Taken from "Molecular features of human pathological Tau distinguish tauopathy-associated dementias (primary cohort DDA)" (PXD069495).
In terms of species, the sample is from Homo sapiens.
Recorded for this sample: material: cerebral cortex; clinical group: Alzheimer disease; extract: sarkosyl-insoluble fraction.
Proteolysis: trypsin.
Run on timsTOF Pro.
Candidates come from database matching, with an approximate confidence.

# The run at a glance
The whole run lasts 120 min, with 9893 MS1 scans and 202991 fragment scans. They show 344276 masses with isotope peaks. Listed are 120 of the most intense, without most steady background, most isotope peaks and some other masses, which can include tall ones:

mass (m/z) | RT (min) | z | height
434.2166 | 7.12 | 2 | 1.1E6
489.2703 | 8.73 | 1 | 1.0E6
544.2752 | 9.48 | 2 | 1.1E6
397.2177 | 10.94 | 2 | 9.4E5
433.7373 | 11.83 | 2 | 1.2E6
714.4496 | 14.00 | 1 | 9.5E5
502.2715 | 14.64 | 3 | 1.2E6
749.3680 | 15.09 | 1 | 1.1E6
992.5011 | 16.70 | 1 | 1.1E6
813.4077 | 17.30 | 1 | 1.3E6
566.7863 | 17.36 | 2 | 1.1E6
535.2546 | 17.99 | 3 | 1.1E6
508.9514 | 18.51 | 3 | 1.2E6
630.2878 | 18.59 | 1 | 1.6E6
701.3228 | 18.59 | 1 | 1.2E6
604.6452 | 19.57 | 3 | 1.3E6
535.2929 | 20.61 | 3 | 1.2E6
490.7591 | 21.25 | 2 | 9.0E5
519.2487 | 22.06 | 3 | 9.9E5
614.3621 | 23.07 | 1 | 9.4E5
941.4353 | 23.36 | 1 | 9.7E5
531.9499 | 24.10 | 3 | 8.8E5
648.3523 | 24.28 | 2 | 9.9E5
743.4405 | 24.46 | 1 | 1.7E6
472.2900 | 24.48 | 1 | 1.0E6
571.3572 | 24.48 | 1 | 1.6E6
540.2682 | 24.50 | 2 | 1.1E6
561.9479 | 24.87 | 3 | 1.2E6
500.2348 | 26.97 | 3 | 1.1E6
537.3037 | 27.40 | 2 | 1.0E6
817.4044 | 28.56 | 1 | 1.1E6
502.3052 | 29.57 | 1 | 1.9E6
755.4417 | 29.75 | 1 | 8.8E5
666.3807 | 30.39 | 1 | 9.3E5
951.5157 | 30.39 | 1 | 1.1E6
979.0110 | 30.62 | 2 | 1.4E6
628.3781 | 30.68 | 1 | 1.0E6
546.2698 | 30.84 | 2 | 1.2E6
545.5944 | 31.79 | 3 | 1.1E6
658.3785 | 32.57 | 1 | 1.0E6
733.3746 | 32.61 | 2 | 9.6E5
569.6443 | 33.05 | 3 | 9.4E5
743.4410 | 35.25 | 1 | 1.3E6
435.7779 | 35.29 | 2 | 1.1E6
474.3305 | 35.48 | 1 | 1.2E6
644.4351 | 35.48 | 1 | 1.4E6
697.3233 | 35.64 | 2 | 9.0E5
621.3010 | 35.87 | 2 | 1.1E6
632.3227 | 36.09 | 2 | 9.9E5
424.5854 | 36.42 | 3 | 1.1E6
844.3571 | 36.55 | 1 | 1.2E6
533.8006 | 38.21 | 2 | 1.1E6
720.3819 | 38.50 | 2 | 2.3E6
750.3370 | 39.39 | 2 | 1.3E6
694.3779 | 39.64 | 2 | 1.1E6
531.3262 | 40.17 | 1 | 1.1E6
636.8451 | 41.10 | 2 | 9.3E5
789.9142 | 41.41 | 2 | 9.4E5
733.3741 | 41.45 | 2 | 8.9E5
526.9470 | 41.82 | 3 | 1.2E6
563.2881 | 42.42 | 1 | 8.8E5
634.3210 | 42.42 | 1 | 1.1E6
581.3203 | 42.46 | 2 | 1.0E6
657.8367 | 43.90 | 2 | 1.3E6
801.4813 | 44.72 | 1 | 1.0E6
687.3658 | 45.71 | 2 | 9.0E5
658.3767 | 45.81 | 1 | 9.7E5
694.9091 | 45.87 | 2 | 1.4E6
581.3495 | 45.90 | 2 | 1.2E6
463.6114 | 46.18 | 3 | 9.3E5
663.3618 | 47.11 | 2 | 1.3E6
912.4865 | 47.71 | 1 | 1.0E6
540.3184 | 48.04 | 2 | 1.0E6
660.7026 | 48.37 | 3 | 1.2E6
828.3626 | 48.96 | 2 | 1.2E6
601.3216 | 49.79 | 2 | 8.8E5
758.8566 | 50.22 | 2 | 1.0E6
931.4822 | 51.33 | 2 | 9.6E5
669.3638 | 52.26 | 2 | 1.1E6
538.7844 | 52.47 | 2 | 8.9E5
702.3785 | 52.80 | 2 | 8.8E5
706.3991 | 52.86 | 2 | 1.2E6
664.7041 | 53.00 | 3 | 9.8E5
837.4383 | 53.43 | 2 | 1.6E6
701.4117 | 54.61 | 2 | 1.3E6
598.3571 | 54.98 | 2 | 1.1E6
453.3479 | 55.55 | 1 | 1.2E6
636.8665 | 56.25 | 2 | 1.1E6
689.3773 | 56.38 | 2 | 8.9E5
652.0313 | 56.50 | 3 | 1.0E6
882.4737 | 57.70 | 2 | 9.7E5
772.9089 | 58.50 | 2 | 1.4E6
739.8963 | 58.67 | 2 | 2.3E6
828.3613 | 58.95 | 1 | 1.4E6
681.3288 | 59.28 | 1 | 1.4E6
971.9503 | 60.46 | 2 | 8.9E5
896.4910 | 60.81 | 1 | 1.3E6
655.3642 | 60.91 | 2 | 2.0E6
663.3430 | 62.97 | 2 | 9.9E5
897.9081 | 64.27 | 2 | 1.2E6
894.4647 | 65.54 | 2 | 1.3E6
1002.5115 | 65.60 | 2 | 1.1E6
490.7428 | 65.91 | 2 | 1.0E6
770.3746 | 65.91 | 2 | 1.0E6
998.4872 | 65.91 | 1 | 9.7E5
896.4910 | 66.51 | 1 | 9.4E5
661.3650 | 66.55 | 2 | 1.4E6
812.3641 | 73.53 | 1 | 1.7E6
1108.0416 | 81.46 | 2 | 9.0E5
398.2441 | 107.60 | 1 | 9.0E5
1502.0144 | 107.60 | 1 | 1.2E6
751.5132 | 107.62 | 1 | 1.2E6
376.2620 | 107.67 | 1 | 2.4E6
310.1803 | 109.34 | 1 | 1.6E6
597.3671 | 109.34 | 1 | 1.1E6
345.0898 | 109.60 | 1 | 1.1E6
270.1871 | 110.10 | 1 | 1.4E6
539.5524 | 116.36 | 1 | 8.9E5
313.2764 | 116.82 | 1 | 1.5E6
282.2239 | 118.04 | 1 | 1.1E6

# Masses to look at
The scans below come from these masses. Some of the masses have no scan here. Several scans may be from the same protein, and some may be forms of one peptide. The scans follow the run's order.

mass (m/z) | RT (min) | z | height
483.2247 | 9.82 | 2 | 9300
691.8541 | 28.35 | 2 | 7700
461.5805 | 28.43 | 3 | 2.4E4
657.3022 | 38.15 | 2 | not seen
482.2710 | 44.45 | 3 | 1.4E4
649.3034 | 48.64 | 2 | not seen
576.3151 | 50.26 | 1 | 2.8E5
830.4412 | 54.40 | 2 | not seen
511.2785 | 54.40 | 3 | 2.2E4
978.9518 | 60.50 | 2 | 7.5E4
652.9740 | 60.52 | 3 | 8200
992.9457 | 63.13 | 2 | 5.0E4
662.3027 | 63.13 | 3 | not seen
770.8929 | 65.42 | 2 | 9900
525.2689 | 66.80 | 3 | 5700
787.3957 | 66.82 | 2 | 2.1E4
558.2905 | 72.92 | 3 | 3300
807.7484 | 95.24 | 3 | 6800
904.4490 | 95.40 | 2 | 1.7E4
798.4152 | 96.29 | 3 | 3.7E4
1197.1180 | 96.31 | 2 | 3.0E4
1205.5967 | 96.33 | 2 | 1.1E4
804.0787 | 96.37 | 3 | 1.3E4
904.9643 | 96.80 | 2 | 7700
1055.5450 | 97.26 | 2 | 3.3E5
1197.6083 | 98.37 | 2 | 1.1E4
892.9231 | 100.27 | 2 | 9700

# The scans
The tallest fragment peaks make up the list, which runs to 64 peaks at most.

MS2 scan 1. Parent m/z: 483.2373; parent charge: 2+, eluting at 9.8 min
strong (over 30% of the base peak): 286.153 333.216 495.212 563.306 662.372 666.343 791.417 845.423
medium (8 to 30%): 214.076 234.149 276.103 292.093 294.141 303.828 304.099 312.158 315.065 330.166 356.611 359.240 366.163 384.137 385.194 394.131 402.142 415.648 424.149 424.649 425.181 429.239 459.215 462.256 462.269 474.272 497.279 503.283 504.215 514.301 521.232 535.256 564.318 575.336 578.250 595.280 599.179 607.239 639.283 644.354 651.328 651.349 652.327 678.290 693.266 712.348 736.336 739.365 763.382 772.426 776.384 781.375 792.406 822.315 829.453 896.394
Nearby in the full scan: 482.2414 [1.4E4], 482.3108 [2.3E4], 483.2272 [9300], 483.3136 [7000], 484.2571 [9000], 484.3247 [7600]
Fragment ions: 234.149 -> y2, 276.103 -> a2, 304.099 -> b2, 312.158 -> int EVT-H2O, 330.166 -> int EVT, 333.216 -> y3, 429.239 -> int VTEV, 462.256 -> y4, 504.215 -> b4, 563.306 -> y5, 644.354 -> y6-H2O, 662.372 -> y6, 791.417 -> y7
Leading candidate: C(pam)EVTEVSK - near certain
Source protein: Activator of 90 kDa heat shock protein ATPase homolog 1 (AHSA1, O95433)

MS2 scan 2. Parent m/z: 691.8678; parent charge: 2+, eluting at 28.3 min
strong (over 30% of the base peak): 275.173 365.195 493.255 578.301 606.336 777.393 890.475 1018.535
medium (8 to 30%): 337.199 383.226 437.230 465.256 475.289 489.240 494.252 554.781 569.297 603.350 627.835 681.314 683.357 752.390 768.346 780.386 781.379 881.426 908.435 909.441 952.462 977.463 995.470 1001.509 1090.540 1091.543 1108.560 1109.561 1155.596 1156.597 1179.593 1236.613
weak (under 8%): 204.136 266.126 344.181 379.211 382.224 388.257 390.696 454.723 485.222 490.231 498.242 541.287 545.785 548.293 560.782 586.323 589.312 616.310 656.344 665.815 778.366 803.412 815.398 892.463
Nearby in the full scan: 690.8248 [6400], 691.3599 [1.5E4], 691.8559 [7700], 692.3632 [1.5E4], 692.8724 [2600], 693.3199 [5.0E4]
Fragment ions: 204.136 -> y2, 266.126 -> int HQ, 275.173 -> y3, 337.199 -> a4, 365.195 -> b4, 379.211 -> int HQL, 388.257 -> y4, 390.696 -> b7++, 437.230 -> y8-NH3++, 454.723 -> b8++, 465.256 -> a5, 475.289 -> y5, 489.240 -> b9-H2O++, 493.255 -> b5, 498.242 -> b9++, 545.785 -> b10-H2O++, 554.781 -> b10++, 569.297 -> y10-H2O++, 578.301 -> y10++, 586.323 -> y6-NH3, 589.312 -> b6-NH3, 603.350 -> y6, 606.336 -> b6, 627.835 -> y11++, 683.357 -> prec-NH3++, 752.390 -> a7, 777.393 -> y7, 780.386 -> b7, 890.475 -> y8, 908.435 -> b8, 977.463 -> b9-H2O, 995.470 -> b9, 1001.509 -> y9-NH3, 1018.535 -> y9, 1090.540 -> b10-H2O, 1091.543 -> b10-NH3, 1108.560 -> b10, 1109.561 -> b10 isotope, 1155.596 -> y10, 1156.597 -> y10 isotope, 1179.593 -> b11, 1236.613 -> b12
Leading candidate: GAVHQLC(pam)QSLAGK - near certain
Source protein: Dihydropteridine reductase (QDPR, P09417)

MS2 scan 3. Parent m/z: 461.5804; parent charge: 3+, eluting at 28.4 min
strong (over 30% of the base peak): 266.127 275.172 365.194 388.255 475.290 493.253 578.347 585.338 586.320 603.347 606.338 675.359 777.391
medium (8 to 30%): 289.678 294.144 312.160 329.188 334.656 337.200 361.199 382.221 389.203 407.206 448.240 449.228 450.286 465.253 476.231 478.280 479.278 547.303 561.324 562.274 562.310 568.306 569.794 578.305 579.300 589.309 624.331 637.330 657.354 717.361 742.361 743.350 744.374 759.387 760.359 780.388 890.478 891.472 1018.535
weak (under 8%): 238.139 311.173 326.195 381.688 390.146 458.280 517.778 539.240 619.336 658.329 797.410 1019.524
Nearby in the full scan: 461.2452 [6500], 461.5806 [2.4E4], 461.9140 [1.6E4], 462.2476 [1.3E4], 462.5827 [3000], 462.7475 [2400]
Same neutral mass as scan 2, at another charge and at about the same time. Recurring here: scan 2's y3, y4, y5, y6, y7, y8, y9 and y10++.
Fragment ions: 266.127 -> int HQ, 275.172 -> y3, 337.200 -> a4, 365.194 -> b4, 381.688 -> b7-H2O++, 388.255 -> y4, 389.203 -> y7++, 390.146 -> int C(pam)QS, 475.290 -> y5, 476.231 -> b5-NH3, 478.280 -> int VHQL, 493.253 -> b5, 569.794 -> y10-NH3++, 578.305 -> y10++, 578.347 -> a6, 585.338 -> y6-H2O, 586.320 -> y6-NH3, 589.309 -> b6-NH3, 603.347 -> y6, 606.338 -> b6, 759.387 -> y7-H2O, 760.359 -> y7-NH3, 777.391 -> y7, 780.388 -> b7, 890.478 -> y8, 1018.535 -> y9
Leading candidate: GAVHQLC(pam)QSLAGK - near certain
Source protein: Dihydropteridine reductase (QDPR, P09417)

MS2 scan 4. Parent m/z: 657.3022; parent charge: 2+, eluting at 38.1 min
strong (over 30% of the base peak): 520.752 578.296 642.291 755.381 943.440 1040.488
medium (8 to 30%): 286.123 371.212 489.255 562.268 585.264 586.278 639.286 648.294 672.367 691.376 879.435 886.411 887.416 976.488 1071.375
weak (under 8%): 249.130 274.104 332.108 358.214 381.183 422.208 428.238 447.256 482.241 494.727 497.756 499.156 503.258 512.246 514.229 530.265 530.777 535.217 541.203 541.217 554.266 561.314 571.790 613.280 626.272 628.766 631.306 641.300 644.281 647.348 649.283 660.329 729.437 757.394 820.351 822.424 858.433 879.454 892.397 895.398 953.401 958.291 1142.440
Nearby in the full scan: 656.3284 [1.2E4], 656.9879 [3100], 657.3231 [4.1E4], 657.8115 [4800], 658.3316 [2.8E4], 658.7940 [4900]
Fragment ions: 274.104 -> b3, 286.123 -> int PGM, 422.208 -> y4, 512.246 -> y10-NH3++, 520.752 -> y10++, 541.203 -> b6-H2O, 562.268 -> y11-H2O++, 578.296 -> y6-CH4SO, 585.264 -> y5, 642.291 -> y6, 648.294 -> prec-H2O++, 691.376 -> y7-CH4SO, 755.381 -> y7, 822.424 -> y8-CH4SO, 886.411 -> y8, 892.397 -> b9, 943.440 -> y9, 1040.488 -> y10
Leading candidate: DGTPGMIGYGM(ox)AK - near certain
Source protein: Dihydropteridine reductase (QDPR, P09417)

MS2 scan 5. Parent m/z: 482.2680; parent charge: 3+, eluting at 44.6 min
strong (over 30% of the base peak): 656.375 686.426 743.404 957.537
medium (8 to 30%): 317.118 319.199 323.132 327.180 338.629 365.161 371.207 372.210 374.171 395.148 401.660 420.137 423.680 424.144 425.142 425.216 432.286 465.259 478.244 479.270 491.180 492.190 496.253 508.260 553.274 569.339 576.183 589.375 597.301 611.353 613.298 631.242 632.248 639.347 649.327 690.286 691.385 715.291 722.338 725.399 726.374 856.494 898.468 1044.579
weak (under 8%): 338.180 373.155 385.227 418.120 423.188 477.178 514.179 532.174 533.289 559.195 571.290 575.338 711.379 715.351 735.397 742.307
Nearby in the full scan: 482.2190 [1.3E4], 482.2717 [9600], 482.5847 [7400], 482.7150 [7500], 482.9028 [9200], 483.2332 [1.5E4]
Fragment ions: 319.199 -> y3, 372.210 -> y7++, 425.216 -> int ISSH, 432.286 -> y4, 479.270 -> y9++, 569.339 -> y5, 571.290 -> b5-H2O, 639.347 -> y6-NH3, 656.375 -> y6, 725.399 -> y7-H2O, 726.374 -> y7-NH3, 743.404 -> y7, 856.494 -> y8, 957.537 -> y9, 1044.579 -> y10
Leading candidate: IWTSTISSHLATK - near certain
Source protein: Dihydropteridine reductase (QDPR, P09417)

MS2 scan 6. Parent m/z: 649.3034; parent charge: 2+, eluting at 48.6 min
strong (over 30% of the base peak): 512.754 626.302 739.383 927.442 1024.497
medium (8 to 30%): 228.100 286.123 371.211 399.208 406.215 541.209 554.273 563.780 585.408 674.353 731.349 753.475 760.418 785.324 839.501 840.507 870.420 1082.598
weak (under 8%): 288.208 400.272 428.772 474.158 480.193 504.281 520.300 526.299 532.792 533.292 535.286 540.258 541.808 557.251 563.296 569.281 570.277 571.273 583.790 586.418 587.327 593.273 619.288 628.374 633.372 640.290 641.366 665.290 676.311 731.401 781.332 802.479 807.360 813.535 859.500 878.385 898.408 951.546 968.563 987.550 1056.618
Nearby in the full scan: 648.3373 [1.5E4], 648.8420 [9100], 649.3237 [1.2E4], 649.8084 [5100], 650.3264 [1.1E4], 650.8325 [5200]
Compared with scan 4, the neutral mass is about 16.00 Da lighter. Moved by the same mass: that scan's y4 to 406.215, y6 to 626.302, y7 to 739.383, y8 to 870.420, y9 to 927.442.
Fragment ions: 286.123 -> int PGM, 399.208 -> int PGMI, 406.215 -> y4, 512.754 -> y10++, 541.209 -> b6-H2O, 554.273 -> y11-H2O++, 569.281 -> y5, 626.302 -> y6, 640.290 -> prec-H2O++, 739.383 -> y7, 870.420 -> y8, 927.442 -> y9, 1024.497 -> y10
Leading candidate: DGTPGMIGYGMAK - near certain
Source protein: Dihydropteridine reductase (QDPR, P09417)

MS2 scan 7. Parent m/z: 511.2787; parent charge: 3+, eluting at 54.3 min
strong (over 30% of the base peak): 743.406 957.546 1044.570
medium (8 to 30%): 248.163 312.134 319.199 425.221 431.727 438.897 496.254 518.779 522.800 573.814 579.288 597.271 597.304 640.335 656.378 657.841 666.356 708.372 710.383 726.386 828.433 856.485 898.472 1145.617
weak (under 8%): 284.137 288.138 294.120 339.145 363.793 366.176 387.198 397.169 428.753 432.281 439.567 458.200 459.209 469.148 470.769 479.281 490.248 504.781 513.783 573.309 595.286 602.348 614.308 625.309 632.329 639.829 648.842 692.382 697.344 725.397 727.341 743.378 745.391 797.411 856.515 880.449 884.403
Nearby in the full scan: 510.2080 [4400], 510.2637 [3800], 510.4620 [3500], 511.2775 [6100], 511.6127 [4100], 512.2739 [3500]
Relative to scan 5, the neutral mass is about 87.03 Da heavier. Shared peaks include that scan's y3, y4, y6, y7, y8, y9, y9++ and y10.
Fragment ions: 248.163 -> y2, 288.138 -> int WT, 319.199 -> y3, 387.198 -> b3, 428.753 -> y8++, 432.281 -> y4, 479.281 -> y9++, 513.783 -> y10-H2O++, 573.309 -> y11++, 656.378 -> y6, 657.841 -> y12-NH3++, 666.356 -> y12++, 725.397 -> y7-H2O, 726.386 -> y7-NH3, 743.406 -> y7, 856.485 -> y8, 957.546 -> y9, 1044.570 -> y10, 1145.617 -> y11
Leading candidate: SIWTSTISSHLATK - near certain
Source protein: Dihydropteridine reductase (QDPR, P09417)

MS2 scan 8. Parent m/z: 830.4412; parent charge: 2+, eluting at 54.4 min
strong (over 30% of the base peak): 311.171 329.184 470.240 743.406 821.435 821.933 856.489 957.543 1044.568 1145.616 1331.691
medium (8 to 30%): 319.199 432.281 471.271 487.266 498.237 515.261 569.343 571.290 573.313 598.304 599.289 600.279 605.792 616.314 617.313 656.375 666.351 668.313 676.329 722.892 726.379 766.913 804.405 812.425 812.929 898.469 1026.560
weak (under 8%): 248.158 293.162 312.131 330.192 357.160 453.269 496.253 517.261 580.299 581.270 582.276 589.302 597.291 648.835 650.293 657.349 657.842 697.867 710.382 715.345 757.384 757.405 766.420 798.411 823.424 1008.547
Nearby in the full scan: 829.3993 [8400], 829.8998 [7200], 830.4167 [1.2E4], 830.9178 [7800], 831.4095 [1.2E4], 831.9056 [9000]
Compared with scan 7, the neutral mass is about 128.05 Da heavier. The peaks in common include that scan's y6, y7, y8, y9, y10, y11, y11++ and y12++. Shifted by that mass: scan 7's b3 to 515.261 (b4 here).
Fragment ions: 248.158 -> y2, 311.171 -> b3-H2O, 312.131 -> int SSH, 319.199 -> y3, 329.184 -> b3, 432.281 -> y4, 487.266 -> a4, 498.237 -> b4-NH3, 515.261 -> b4, 569.343 -> y5, 573.313 -> y11++, 598.304 -> b5-H2O, 599.289 -> b5-NH3, 605.792 -> b11-H2O++, 616.314 -> b5, 656.375 -> y6, 657.349 -> y12-H2O++, 657.842 -> y12-NH3++, 666.351 -> y12++, 697.867 -> b13-H2O++, 722.892 -> y13++, 726.379 -> y7-NH3, 743.406 -> y7, 757.384 -> b14++, 757.405 -> y14-H2O++, 766.420 -> y14++, 821.435 -> prec-H2O++, 821.933 -> prec-NH3++, 856.489 -> y8, 957.543 -> y9, 1026.560 -> y10-H2O, 1044.568 -> y10, 1145.616 -> y11, 1331.691 -> y12
Leading candidate: QSIWTSTISSHLATK - near certain
Source protein: Dihydropteridine reductase (QDPR, P09417)

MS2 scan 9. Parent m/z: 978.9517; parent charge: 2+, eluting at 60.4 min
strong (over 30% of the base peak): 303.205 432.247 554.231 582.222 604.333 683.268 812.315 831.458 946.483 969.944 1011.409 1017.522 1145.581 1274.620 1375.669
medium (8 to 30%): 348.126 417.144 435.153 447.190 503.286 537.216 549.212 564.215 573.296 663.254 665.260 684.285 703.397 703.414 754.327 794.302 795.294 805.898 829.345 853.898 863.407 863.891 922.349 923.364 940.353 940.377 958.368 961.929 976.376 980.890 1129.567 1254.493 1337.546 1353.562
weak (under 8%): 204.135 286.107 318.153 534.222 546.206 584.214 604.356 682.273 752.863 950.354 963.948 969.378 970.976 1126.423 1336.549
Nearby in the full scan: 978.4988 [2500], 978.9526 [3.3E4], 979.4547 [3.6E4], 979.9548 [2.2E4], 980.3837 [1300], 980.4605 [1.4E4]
Fragment ions: 204.135 -> y2, 303.205 -> y3, 348.126 -> b3, 417.144 -> b4-H2O, 432.247 -> y4, 435.153 -> b4, 503.286 -> y5, 554.231 -> a5, 564.215 -> b5-H2O, 573.296 -> y11++, 582.222 -> b5, 604.333 -> y6, 665.260 -> b6-H2O, 683.268 -> b6, 703.397 -> y7, 752.863 -> y14-H2O++, 794.302 -> b7-H2O, 812.315 -> b7, 831.458 -> y8, 853.898 -> y16-H2O++, 922.349 -> b8-H2O, 940.377 -> b8, 946.483 -> y9, 969.944 -> prec-H2O++, 1011.409 -> b9, 1017.522 -> y10, 1126.423 -> b10, 1145.581 -> y11, 1254.493 -> b11, 1274.620 -> y12, 1336.549 -> b12-NH3, 1337.546 -> b12-NH3 isotope, 1353.562 -> b12, 1375.669 -> y13
Leading candidate: MTDSFTEQADQVTAEVGK - near certain
Source protein: Dihydropteridine reductase (QDPR, P09417)

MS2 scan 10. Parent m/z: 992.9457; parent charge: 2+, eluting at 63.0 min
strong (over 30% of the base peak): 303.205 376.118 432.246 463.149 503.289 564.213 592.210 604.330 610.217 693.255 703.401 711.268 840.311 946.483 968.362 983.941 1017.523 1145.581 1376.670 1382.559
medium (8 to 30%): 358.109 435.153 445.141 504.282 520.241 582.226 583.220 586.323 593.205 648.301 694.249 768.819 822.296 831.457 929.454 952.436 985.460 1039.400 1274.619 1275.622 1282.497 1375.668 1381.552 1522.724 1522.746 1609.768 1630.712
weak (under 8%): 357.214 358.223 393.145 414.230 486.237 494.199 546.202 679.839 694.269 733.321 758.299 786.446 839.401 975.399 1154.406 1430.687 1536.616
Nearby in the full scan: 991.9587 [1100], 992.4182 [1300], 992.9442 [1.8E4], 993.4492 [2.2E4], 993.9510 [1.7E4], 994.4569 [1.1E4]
Fragment ions: -
Leading candidate: none found

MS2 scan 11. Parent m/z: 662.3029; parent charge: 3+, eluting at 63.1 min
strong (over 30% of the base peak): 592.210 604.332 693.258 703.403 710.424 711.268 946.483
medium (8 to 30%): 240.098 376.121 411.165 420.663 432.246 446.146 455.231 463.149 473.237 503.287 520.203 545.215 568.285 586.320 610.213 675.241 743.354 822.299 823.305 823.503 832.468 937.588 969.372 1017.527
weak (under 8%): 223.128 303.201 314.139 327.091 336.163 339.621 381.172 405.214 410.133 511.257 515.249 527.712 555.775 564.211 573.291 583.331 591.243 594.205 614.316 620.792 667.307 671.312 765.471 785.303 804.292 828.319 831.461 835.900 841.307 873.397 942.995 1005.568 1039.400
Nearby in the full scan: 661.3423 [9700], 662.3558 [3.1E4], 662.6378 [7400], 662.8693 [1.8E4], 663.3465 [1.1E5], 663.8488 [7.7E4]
Relative to scan 9, this peptide measures about 28.00 Da heavier. The peaks in common include that scan's y4, y5, y6, y7, y8, y9, y10 and y11++. Moved by the same mass: scan 9's b3 to 376.121, b4 to 463.149, b5 to 610.213, b6 to 711.268, b9 to 1039.400.
Fragment ions: 303.201 -> y3, 376.121 -> b3, 432.246 -> y4, 463.149 -> b4, 503.287 -> y5, 573.291 -> y11++, 586.320 -> y6-H2O, 592.210 -> b5-H2O, 604.332 -> y6, 610.213 -> b5, 693.258 -> b6-H2O, 703.403 -> y7, 711.268 -> b6, 822.299 -> b7-H2O, 831.461 -> y8, 946.483 -> y9, 1017.527 -> y10, 1039.400 -> b9
Leading candidate: (fo)-MTDSFTEQADQVTAEVGK - likely
Source protein: Dihydropteridine reductase (QDPR, P09417), if the peptide is right

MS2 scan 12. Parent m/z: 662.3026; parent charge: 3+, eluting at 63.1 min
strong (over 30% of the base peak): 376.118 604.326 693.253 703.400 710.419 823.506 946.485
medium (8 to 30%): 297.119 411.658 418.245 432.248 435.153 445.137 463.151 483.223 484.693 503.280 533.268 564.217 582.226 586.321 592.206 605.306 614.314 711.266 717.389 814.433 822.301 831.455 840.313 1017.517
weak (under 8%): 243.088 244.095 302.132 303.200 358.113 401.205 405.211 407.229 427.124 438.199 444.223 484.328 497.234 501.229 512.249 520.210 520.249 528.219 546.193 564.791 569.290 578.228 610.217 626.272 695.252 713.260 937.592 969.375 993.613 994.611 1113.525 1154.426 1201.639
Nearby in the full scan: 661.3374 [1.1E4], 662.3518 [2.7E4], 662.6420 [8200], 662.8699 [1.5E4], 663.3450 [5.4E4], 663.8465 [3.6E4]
Against scan 9, this peptide measures about 28.00 Da heavier. Shared peaks include scan 9's y3, y4, y5, y6, y7, y8, y9 and y10. Shifted by that mass: scan 9's b3 to 376.118, b4 to 463.151, b5 to 610.217, b6 to 711.266, b7 to 840.313.
Fragment ions: 302.132 -> int TAE, 303.200 -> y3, 358.113 -> b3-H2O, 376.118 -> b3, 401.205 -> int VTAE, 407.229 -> y8-H2O++, 432.248 -> y4, 435.153 -> a4, 445.137 -> b4-H2O, 463.151 -> b4, 503.280 -> y5, 564.791 -> y11-NH3++, 582.226 -> a5, 586.321 -> y6-H2O, 592.206 -> b5-H2O, 604.326 -> y6, 610.217 -> b5, 693.253 -> b6-H2O, 703.400 -> y7, 711.266 -> b6, 814.433 -> y8-NH3, 822.301 -> b7-H2O, 831.455 -> y8, 840.313 -> b7, 946.485 -> y9, 1017.517 -> y10, 1154.426 -> b10
Leading candidate: (fo)-MTDSFTEQADQVTAEVGK - likely
Source protein: Dihydropteridine reductase (QDPR, P09417), if the peptide is right

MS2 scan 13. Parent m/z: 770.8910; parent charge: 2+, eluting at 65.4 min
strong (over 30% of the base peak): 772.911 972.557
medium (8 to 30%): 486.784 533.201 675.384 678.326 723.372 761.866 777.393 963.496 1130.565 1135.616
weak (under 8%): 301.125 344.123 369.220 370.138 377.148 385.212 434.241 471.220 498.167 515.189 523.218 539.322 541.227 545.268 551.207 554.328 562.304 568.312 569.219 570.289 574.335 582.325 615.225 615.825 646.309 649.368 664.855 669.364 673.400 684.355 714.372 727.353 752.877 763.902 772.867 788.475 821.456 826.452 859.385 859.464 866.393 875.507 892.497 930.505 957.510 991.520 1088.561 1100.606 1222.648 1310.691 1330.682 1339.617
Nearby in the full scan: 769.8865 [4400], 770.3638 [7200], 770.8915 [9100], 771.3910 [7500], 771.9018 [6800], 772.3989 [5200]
Fragment ions: 434.241 -> y3, 486.784 -> y8++, 539.322 -> int PSLLQ, 541.227 -> a6, 545.268 -> y4-NH3, 551.207 -> b6-H2O, 562.304 -> y4, 568.312 -> y9++, 569.219 -> b6, 675.384 -> y5, 788.475 -> y6, 866.393 -> b9, 875.507 -> y7, 972.557 -> y8, 1135.616 -> y9, 1222.648 -> y10
Leading candidate: SSGSSYPSLLQC(pam)LK - near certain
Source protein: Trypsin (P00761, Sus scrofa), a common contaminant

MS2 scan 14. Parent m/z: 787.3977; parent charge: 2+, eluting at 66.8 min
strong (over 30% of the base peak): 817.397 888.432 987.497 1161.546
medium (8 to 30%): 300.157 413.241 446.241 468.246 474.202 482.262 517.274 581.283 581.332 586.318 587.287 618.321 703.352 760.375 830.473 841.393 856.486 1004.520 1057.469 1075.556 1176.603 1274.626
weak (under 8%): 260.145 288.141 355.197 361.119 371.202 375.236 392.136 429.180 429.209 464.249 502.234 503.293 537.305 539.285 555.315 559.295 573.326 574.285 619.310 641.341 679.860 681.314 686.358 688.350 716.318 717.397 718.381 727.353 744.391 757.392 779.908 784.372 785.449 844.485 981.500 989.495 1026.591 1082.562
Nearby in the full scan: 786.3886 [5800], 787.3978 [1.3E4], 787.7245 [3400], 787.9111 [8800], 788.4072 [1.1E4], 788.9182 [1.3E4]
Fragment ions: 260.145 -> int LC(pam)-CO, 288.141 -> int LC(pam), 300.157 -> b3, 371.202 -> y4-H2O, 413.241 -> b4, 429.209 -> y5-NH3, 446.241 -> y5, 517.274 -> y6, 559.295 -> a5, 581.283 -> y12++, 587.287 -> b5, 686.358 -> b6, 703.352 -> y7, 757.392 -> b7, 760.375 -> y8, 817.397 -> y9, 888.432 -> y10, 987.497 -> y11, 1161.546 -> y12, 1274.626 -> y13
Leading candidate: DAILC(pam)VAGGWAGGNAK - near certain
Source protein: Dihydropteridine reductase (QDPR, P09417)

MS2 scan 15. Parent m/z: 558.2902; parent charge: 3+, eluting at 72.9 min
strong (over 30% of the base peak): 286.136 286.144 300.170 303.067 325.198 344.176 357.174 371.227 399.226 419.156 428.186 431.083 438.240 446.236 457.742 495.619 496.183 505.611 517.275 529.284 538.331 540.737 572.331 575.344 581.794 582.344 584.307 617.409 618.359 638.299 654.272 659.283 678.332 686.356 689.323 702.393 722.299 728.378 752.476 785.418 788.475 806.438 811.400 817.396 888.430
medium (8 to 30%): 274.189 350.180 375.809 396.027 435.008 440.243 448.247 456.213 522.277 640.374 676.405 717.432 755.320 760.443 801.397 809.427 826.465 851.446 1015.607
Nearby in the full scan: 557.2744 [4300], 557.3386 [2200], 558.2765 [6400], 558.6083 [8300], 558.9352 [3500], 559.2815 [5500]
Relative to scan 14, the neutral mass is about 99.07 Da heavier. Shared peaks include that scan's y5, y6, y9 and y10. Shifted by that mass: scan 14's b3 to 399.226 (b4 here), b5 to 686.356 (b6 here), b6 to 785.418 (b7 here).
Fragment ions: 286.136 -> b3, 371.227 -> a4, 399.226 -> b4, 446.236 -> y5, 517.275 -> y6, 686.356 -> b6, 785.418 -> b7, 817.396 -> y9, 888.430 -> y10
Leading candidate: VDAILC(pam)VAGGWAGGNAK - very likely
Source protein: Dihydropteridine reductase (QDPR, P09417)

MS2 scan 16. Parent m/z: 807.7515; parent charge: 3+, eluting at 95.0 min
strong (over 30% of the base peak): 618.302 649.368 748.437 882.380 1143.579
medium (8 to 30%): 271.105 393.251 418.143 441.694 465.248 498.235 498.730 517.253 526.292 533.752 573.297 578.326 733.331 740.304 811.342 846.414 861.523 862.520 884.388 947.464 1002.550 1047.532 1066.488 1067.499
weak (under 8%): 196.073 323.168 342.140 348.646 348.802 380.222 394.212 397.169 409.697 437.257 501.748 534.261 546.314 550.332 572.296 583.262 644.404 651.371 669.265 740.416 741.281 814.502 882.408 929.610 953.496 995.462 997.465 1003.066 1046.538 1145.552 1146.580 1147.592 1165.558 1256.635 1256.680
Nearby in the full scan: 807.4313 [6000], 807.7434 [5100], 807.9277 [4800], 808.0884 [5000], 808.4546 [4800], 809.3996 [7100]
Fragment ions: 394.212 -> int PPGAA, 418.143 -> b4, 465.248 -> int PPGAAA, 517.253 -> y4, 526.292 -> int PVTLD, 572.296 -> y10++, 618.302 -> y5, 669.265 -> b7, 733.331 -> y6, 740.304 -> b8, 811.342 -> b9, 846.414 -> y7, 882.380 -> b10, 947.464 -> y8, 995.462 -> b11, 1002.550 -> y20++, 1046.538 -> y9, 1066.488 -> b12, 1067.499 -> b12 isotope, 1143.579 -> y10, 1165.558 -> b13, 1256.680 -> y11
Leading candidate: (fo)-NSGMPPGAAAIAVLPVTLDTPMNR - toss-up; NS(fo)GMPPGAAAIAVLPVTLDTPMNR - long shot
These differ only in where the modification sits.
Source protein: Dihydropteridine reductase (QDPR, P09417), if the peptide is right

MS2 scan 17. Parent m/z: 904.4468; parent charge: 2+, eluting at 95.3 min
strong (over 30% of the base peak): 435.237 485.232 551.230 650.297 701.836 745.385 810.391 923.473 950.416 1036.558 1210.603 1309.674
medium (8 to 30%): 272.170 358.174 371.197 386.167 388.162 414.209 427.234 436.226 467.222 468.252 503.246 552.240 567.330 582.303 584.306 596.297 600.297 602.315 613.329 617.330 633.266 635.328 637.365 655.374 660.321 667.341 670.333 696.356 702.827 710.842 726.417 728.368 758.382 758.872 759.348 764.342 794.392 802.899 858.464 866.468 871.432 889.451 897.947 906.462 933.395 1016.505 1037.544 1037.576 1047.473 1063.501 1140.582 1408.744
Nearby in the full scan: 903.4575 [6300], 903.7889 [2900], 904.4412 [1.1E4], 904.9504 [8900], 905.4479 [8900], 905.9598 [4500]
Fragment ions: 358.174 -> int QQT, 371.197 -> y4-NH3, 388.162 -> b3, 551.230 -> b4, 600.297 -> y6-NH3, 617.330 -> y6, 633.266 -> b5-NH3, 650.297 -> b5, 728.368 -> y7-NH3, 745.385 -> y7, 764.342 -> b6, 858.464 -> y8, 933.395 -> b7-NH3, 950.416 -> b7, 1063.501 -> b8, 1140.582 -> y10-H2O
Leading candidate: VC(pam)NYVNWIQQTIAAN - near certain
Source protein: Trypsin (P00761, Sus scrofa), a common contaminant

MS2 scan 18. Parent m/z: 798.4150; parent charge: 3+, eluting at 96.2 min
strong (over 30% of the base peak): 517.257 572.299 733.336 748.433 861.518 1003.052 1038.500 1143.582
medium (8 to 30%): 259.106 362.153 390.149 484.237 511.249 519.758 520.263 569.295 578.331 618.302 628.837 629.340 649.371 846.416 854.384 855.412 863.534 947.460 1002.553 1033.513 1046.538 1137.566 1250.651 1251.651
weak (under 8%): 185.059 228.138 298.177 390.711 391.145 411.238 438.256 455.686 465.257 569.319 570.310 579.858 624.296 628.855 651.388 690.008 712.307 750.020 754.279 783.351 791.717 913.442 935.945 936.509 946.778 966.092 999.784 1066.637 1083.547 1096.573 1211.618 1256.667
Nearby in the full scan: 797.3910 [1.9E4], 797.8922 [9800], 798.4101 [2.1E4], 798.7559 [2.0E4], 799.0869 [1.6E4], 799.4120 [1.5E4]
Fragment ions: 185.059 -> b2-NH3, 259.106 -> b3, 298.177 -> int PVT, 390.149 -> b4, 517.257 -> y4, 572.299 -> y10++, 618.302 -> y5, 628.837 -> y11++, 712.307 -> b8, 733.336 -> y6, 783.351 -> b9, 846.416 -> y7, 854.384 -> b10, 947.460 -> y8, 1002.553 -> y20++, 1003.052 -> y20++ isotope, 1038.500 -> b12, 1046.538 -> y9, 1096.573 -> y22++, 1137.566 -> b13, 1143.582 -> y10, 1250.651 -> b14, 1251.651 -> b14 isotope, 1256.667 -> y11
Leading candidate: NSGMPPGAAAIAVLPVTLDTPMNR - near certain
Source protein: Dihydropteridine reductase (QDPR, P09417)

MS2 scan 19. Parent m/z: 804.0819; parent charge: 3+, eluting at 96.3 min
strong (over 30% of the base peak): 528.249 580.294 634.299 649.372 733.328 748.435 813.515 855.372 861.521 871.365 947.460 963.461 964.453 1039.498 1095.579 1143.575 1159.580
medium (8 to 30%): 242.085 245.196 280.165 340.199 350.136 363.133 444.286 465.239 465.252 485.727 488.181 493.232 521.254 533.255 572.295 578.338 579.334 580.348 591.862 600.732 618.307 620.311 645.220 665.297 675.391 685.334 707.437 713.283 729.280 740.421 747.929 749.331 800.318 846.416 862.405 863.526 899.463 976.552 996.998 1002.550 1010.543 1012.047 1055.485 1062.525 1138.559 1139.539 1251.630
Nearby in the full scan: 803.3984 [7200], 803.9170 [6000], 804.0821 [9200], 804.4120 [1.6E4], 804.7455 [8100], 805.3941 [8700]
Fragment ions: 488.181 -> b5, 533.255 -> y4, 580.294 -> y10++, 634.299 -> y5, 713.283 -> b8, 749.331 -> y6, 855.372 -> b10, 862.405 -> y7, 899.463 -> y8-CH4SO, 963.461 -> y8, 1010.543 -> y20++, 1039.498 -> b12, 1062.525 -> y9, 1095.579 -> y22-H2O++, 1138.559 -> b13, 1159.580 -> y10, 1251.630 -> b14
Leading candidate: N(deam)SGMPPGAAAIAVLPVTLDTPM(ox)NR - likely; N(deam)SGMPPGAAAIAVLPVTLDTP(ox)MNR - long shot
These differ only in where the modification sits.
Source protein: Dihydropteridine reductase (QDPR, P09417)

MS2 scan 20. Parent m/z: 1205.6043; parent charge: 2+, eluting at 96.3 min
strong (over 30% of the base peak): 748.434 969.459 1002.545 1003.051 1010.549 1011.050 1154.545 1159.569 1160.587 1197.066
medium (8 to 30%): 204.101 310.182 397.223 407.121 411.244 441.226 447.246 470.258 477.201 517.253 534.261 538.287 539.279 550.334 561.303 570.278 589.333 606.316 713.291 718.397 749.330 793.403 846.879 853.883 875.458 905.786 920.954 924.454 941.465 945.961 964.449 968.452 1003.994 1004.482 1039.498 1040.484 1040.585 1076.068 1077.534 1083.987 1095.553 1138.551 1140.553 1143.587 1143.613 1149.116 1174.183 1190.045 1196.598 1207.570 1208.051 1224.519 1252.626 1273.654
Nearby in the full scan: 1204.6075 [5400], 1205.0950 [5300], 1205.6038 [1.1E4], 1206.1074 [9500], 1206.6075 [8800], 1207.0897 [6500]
Fragment ions: 713.291 -> b8, 749.330 -> y6, 968.452 -> b11, 1010.549 -> y20++, 1011.050 -> y20++ isotope, 1039.498 -> b12, 1076.068 -> y21++, 1095.553 -> y22-H2O++, 1138.551 -> b13, 1159.569 -> y10, 1196.598 -> prec-H2O++
Leading candidate: N(deam)SGMPPGAAAIAVLPVTLDTPM(ox)NR - long shot; N(deam)SGMPPGAAAIAVLP(ox)VTLDTPMNR - long shot
These differ only in where the modification sits.
Source protein: Dihydropteridine reductase (QDPR, P09417), if the peptide is right

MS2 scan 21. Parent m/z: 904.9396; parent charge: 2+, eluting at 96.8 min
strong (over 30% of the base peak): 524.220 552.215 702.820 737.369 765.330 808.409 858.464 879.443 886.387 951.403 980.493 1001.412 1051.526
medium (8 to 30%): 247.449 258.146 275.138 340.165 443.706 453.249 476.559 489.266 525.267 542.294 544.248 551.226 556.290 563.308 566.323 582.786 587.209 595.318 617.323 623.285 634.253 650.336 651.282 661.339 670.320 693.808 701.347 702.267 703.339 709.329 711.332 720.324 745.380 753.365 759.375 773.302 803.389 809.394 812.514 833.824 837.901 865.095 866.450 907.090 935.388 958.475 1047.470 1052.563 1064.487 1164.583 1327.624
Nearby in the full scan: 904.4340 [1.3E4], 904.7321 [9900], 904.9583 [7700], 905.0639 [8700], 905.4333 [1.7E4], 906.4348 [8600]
Relative to scan 17, this peptide measures about 0.99 Da heavier. Shared peaks include that scan's y6, y7 and y8. Shifted by that mass: that scan's b4 to 552.215, b5 to 651.282, b6 to 765.330, b7 to 951.403, b8 to 1064.487.
Fragment ions: 275.138 -> y3, 489.266 -> y5, 524.220 -> a4, 552.215 -> b4, 556.290 -> int WIQQ, 617.323 -> y6, 623.285 -> a5, 634.253 -> b5-NH3, 651.282 -> b5, 745.380 -> y7, 765.330 -> b6, 858.464 -> y8, 951.403 -> b7, 1047.470 -> b8-NH3, 1064.487 -> b8
Leading candidate: VC(pam)N(deam)YVNWIQQTIAAN - very likely; VC(pam)NYVN(deam)WIQQTIAAN - long shot
These differ only in where the modification sits.
Source protein: Trypsin (P00761, Sus scrofa), a common contaminant

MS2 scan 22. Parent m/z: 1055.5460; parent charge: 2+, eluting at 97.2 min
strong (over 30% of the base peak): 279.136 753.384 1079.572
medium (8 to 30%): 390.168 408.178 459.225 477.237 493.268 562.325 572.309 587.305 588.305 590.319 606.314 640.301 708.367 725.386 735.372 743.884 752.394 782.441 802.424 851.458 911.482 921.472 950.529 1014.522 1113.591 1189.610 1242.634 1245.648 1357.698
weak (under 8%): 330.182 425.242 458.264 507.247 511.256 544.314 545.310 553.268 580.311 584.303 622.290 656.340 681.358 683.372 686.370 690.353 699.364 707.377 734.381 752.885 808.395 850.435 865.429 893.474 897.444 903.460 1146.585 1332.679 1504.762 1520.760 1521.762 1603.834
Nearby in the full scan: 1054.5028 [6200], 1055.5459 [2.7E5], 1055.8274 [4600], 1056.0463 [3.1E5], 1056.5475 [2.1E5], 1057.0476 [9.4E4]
Fragment ions: 458.264 -> y4-NH3, 572.309 -> y5-H2O, 590.319 -> y5, 802.424 -> b7, 865.429 -> y8, 903.460 -> b8, 1146.585 -> b11, 1189.610 -> y12-H2O, 1245.648 -> b12, 1520.760 -> b15, 1521.762 -> b15 isotope
Leading candidate: (ac)-KSC(pam)AVSLTTAAVAFGDEAKK - likely; K(ac)SC(pam)AVSLTTAAVAFGDEAKK - long shot
These differ only in where the modification sits.
Source protein: Histone demethylase UTY (UTY, O14607)

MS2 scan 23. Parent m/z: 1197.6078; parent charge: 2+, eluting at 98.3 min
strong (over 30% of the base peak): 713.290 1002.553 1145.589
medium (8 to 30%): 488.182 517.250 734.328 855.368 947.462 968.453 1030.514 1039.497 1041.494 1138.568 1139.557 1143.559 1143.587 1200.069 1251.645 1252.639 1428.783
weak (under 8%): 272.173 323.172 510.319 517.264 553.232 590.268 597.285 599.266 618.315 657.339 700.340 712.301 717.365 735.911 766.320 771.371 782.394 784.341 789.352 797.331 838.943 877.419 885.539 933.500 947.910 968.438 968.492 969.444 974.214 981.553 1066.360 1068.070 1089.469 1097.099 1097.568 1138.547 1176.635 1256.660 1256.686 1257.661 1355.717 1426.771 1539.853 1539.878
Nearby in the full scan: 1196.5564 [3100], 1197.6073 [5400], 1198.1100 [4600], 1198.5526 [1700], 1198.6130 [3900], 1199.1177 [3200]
Relative to scan 18, this peptide measures about 0.98 Da heavier. Shared peaks include that scan's y4, y5, y8, y10, y11 and y20++. Moved by the same mass: that scan's b8 to 713.290, b9 to 784.341, b10 to 855.368, b12 to 1039.497, b13 to 1138.547.
Fragment ions: 323.172 -> int PPGA, 488.182 -> b5, 517.250 -> y4, 618.315 -> y5, 713.290 -> b8, 766.320 -> b9-H2O, 784.341 -> b9, 855.368 -> b10, 947.462 -> y8, 968.453 -> b11, 1002.553 -> y20++, 1039.497 -> b12, 1068.070 -> y21++, 1138.547 -> b13, 1143.587 -> y10, 1251.645 -> b14, 1252.639 -> b14 isotope, 1256.660 -> y11, 1257.661 -> y11 isotope, 1355.717 -> y12, 1426.771 -> y13, 1539.853 -> y14
Leading candidate: N(deam)SGMPPGAAAIAVLPVTLDTPMNR - near certain
Source protein: Dihydropteridine reductase (QDPR, P09417)

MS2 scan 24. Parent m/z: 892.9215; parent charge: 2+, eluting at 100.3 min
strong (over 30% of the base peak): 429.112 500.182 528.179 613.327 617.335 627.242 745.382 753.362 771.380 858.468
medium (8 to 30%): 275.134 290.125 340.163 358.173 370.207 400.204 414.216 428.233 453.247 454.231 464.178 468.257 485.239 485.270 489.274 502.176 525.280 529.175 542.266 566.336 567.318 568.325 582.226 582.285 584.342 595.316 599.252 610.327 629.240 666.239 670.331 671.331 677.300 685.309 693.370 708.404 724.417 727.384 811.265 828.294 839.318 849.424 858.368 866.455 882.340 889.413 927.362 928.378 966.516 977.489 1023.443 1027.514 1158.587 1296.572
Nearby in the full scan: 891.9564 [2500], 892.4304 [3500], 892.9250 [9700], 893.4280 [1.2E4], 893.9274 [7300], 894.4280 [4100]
Against scan 17, the neutral mass is about 23.05 Da lighter. Recurring here: that scan's y6, y7 and y8. Moved by the same mass: scan 17's b4 to 528.179, b5 to 627.242, b7 to 927.362.
Fragment ions: 275.134 -> y3, 340.163 -> int QQT-H2O, 358.173 -> int QQT, 370.207 -> y4-H2O, 414.216 -> int NWI, 489.274 -> y5, 500.182 -> a4, 528.179 -> b4, 599.252 -> a5, 617.335 -> y6, 627.242 -> b5, 727.384 -> y7-H2O, 745.382 -> y7, 858.468 -> y8, 927.362 -> b7, 1023.443 -> b8-NH3, 1027.514 -> y9-NH3, 1158.587 -> y10, 1296.572 -> b10
Leading candidate: VC(triox)NYVNWIQQTIAAN - very likely
Source protein: Trypsin (P00761, Sus scrofa), a common contaminant

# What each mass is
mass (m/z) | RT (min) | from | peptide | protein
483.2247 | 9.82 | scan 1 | C(pam)EVTEVSK | AHSA1
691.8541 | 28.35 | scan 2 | GAVHQLC(pam)QSLAGK | QDPR
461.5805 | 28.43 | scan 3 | GAVHQLC(pam)QSLAGK | QDPR
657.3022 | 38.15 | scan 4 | DGTPGMIGYGM(ox)AK | QDPR
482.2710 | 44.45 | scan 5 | IWTSTISSHLATK | QDPR
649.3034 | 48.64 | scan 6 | DGTPGMIGYGMAK | QDPR
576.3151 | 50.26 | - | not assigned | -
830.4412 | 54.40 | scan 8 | QSIWTSTISSHLATK | QDPR
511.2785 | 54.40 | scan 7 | SIWTSTISSHLATK | QDPR
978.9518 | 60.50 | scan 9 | MTDSFTEQADQVTAEVGK | QDPR
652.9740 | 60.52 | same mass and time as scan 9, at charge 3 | MTDSFTEQADQVTAEVGK | QDPR
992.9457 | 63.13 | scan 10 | not assigned | -
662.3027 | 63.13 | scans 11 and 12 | (fo)-MTDSFTEQADQVTAEVGK (uncertain) | QDPR, if the peptide is right
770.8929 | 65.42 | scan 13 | SSGSSYPSLLQC(pam)LK | Trypsin (P00761) of Sus scrofa, a contaminant
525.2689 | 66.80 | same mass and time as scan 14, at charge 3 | DAILC(pam)VAGGWAGGNAK | QDPR
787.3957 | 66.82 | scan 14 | DAILC(pam)VAGGWAGGNAK | QDPR
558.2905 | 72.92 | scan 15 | VDAILC(pam)VAGGWAGGNAK | QDPR
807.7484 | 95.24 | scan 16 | (fo)-NSGMPPGAAAIAVLPVTLDTPMNR (only a guess) | QDPR, if the peptide is right
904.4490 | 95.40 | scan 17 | VC(pam)NYVNWIQQTIAAN | Trypsin (P00761) of Sus scrofa, a contaminant
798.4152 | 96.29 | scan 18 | NSGMPPGAAAIAVLPVTLDTPMNR | QDPR
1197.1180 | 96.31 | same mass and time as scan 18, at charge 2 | NSGMPPGAAAIAVLPVTLDTPMNR | QDPR
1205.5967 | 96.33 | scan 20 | N(deam)SGMPPGAAAIAVLPVTLDTPM(ox)NR (only a guess) | QDPR, if the peptide is right
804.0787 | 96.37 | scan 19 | N(deam)SGMPPGAAAIAVLPVTLDTPM(ox)NR (site uncertain) | QDPR
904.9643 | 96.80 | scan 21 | VC(pam)N(deam)YVNWIQQTIAAN (site uncertain) | Trypsin (P00761) of Sus scrofa, a contaminant
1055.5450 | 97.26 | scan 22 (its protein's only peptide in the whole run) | (ac)-KSC(pam)AVSLTTAAVAFGDEAKK (site uncertain) | UTY (rests on one peptide)
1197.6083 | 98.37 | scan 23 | N(deam)SGMPPGAAAIAVLPVTLDTPMNR | QDPR
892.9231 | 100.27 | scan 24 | VC(triox)NYVNWIQQTIAAN | Trypsin (P00761) of Sus scrofa, a contaminant

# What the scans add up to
- Scans 2, 3, 4, 5, 6, 7, 8, 9, 14, 15, 18, 19 and 23: 9 peptides of Dihydropteridine reductase (QDPR, P09417). These scans cover residues 56-73, 80-96, 110-124 and 142-191 of its 244 residues. Scans 11, 12, 16 and 20 may belong here too.
- Scans 13, 17, 21 and 24: 2 peptides of Trypsin (P00761, Sus scrofa), a common contaminant. These scans cover residues 134-147 and 217-231 of its 231 residues.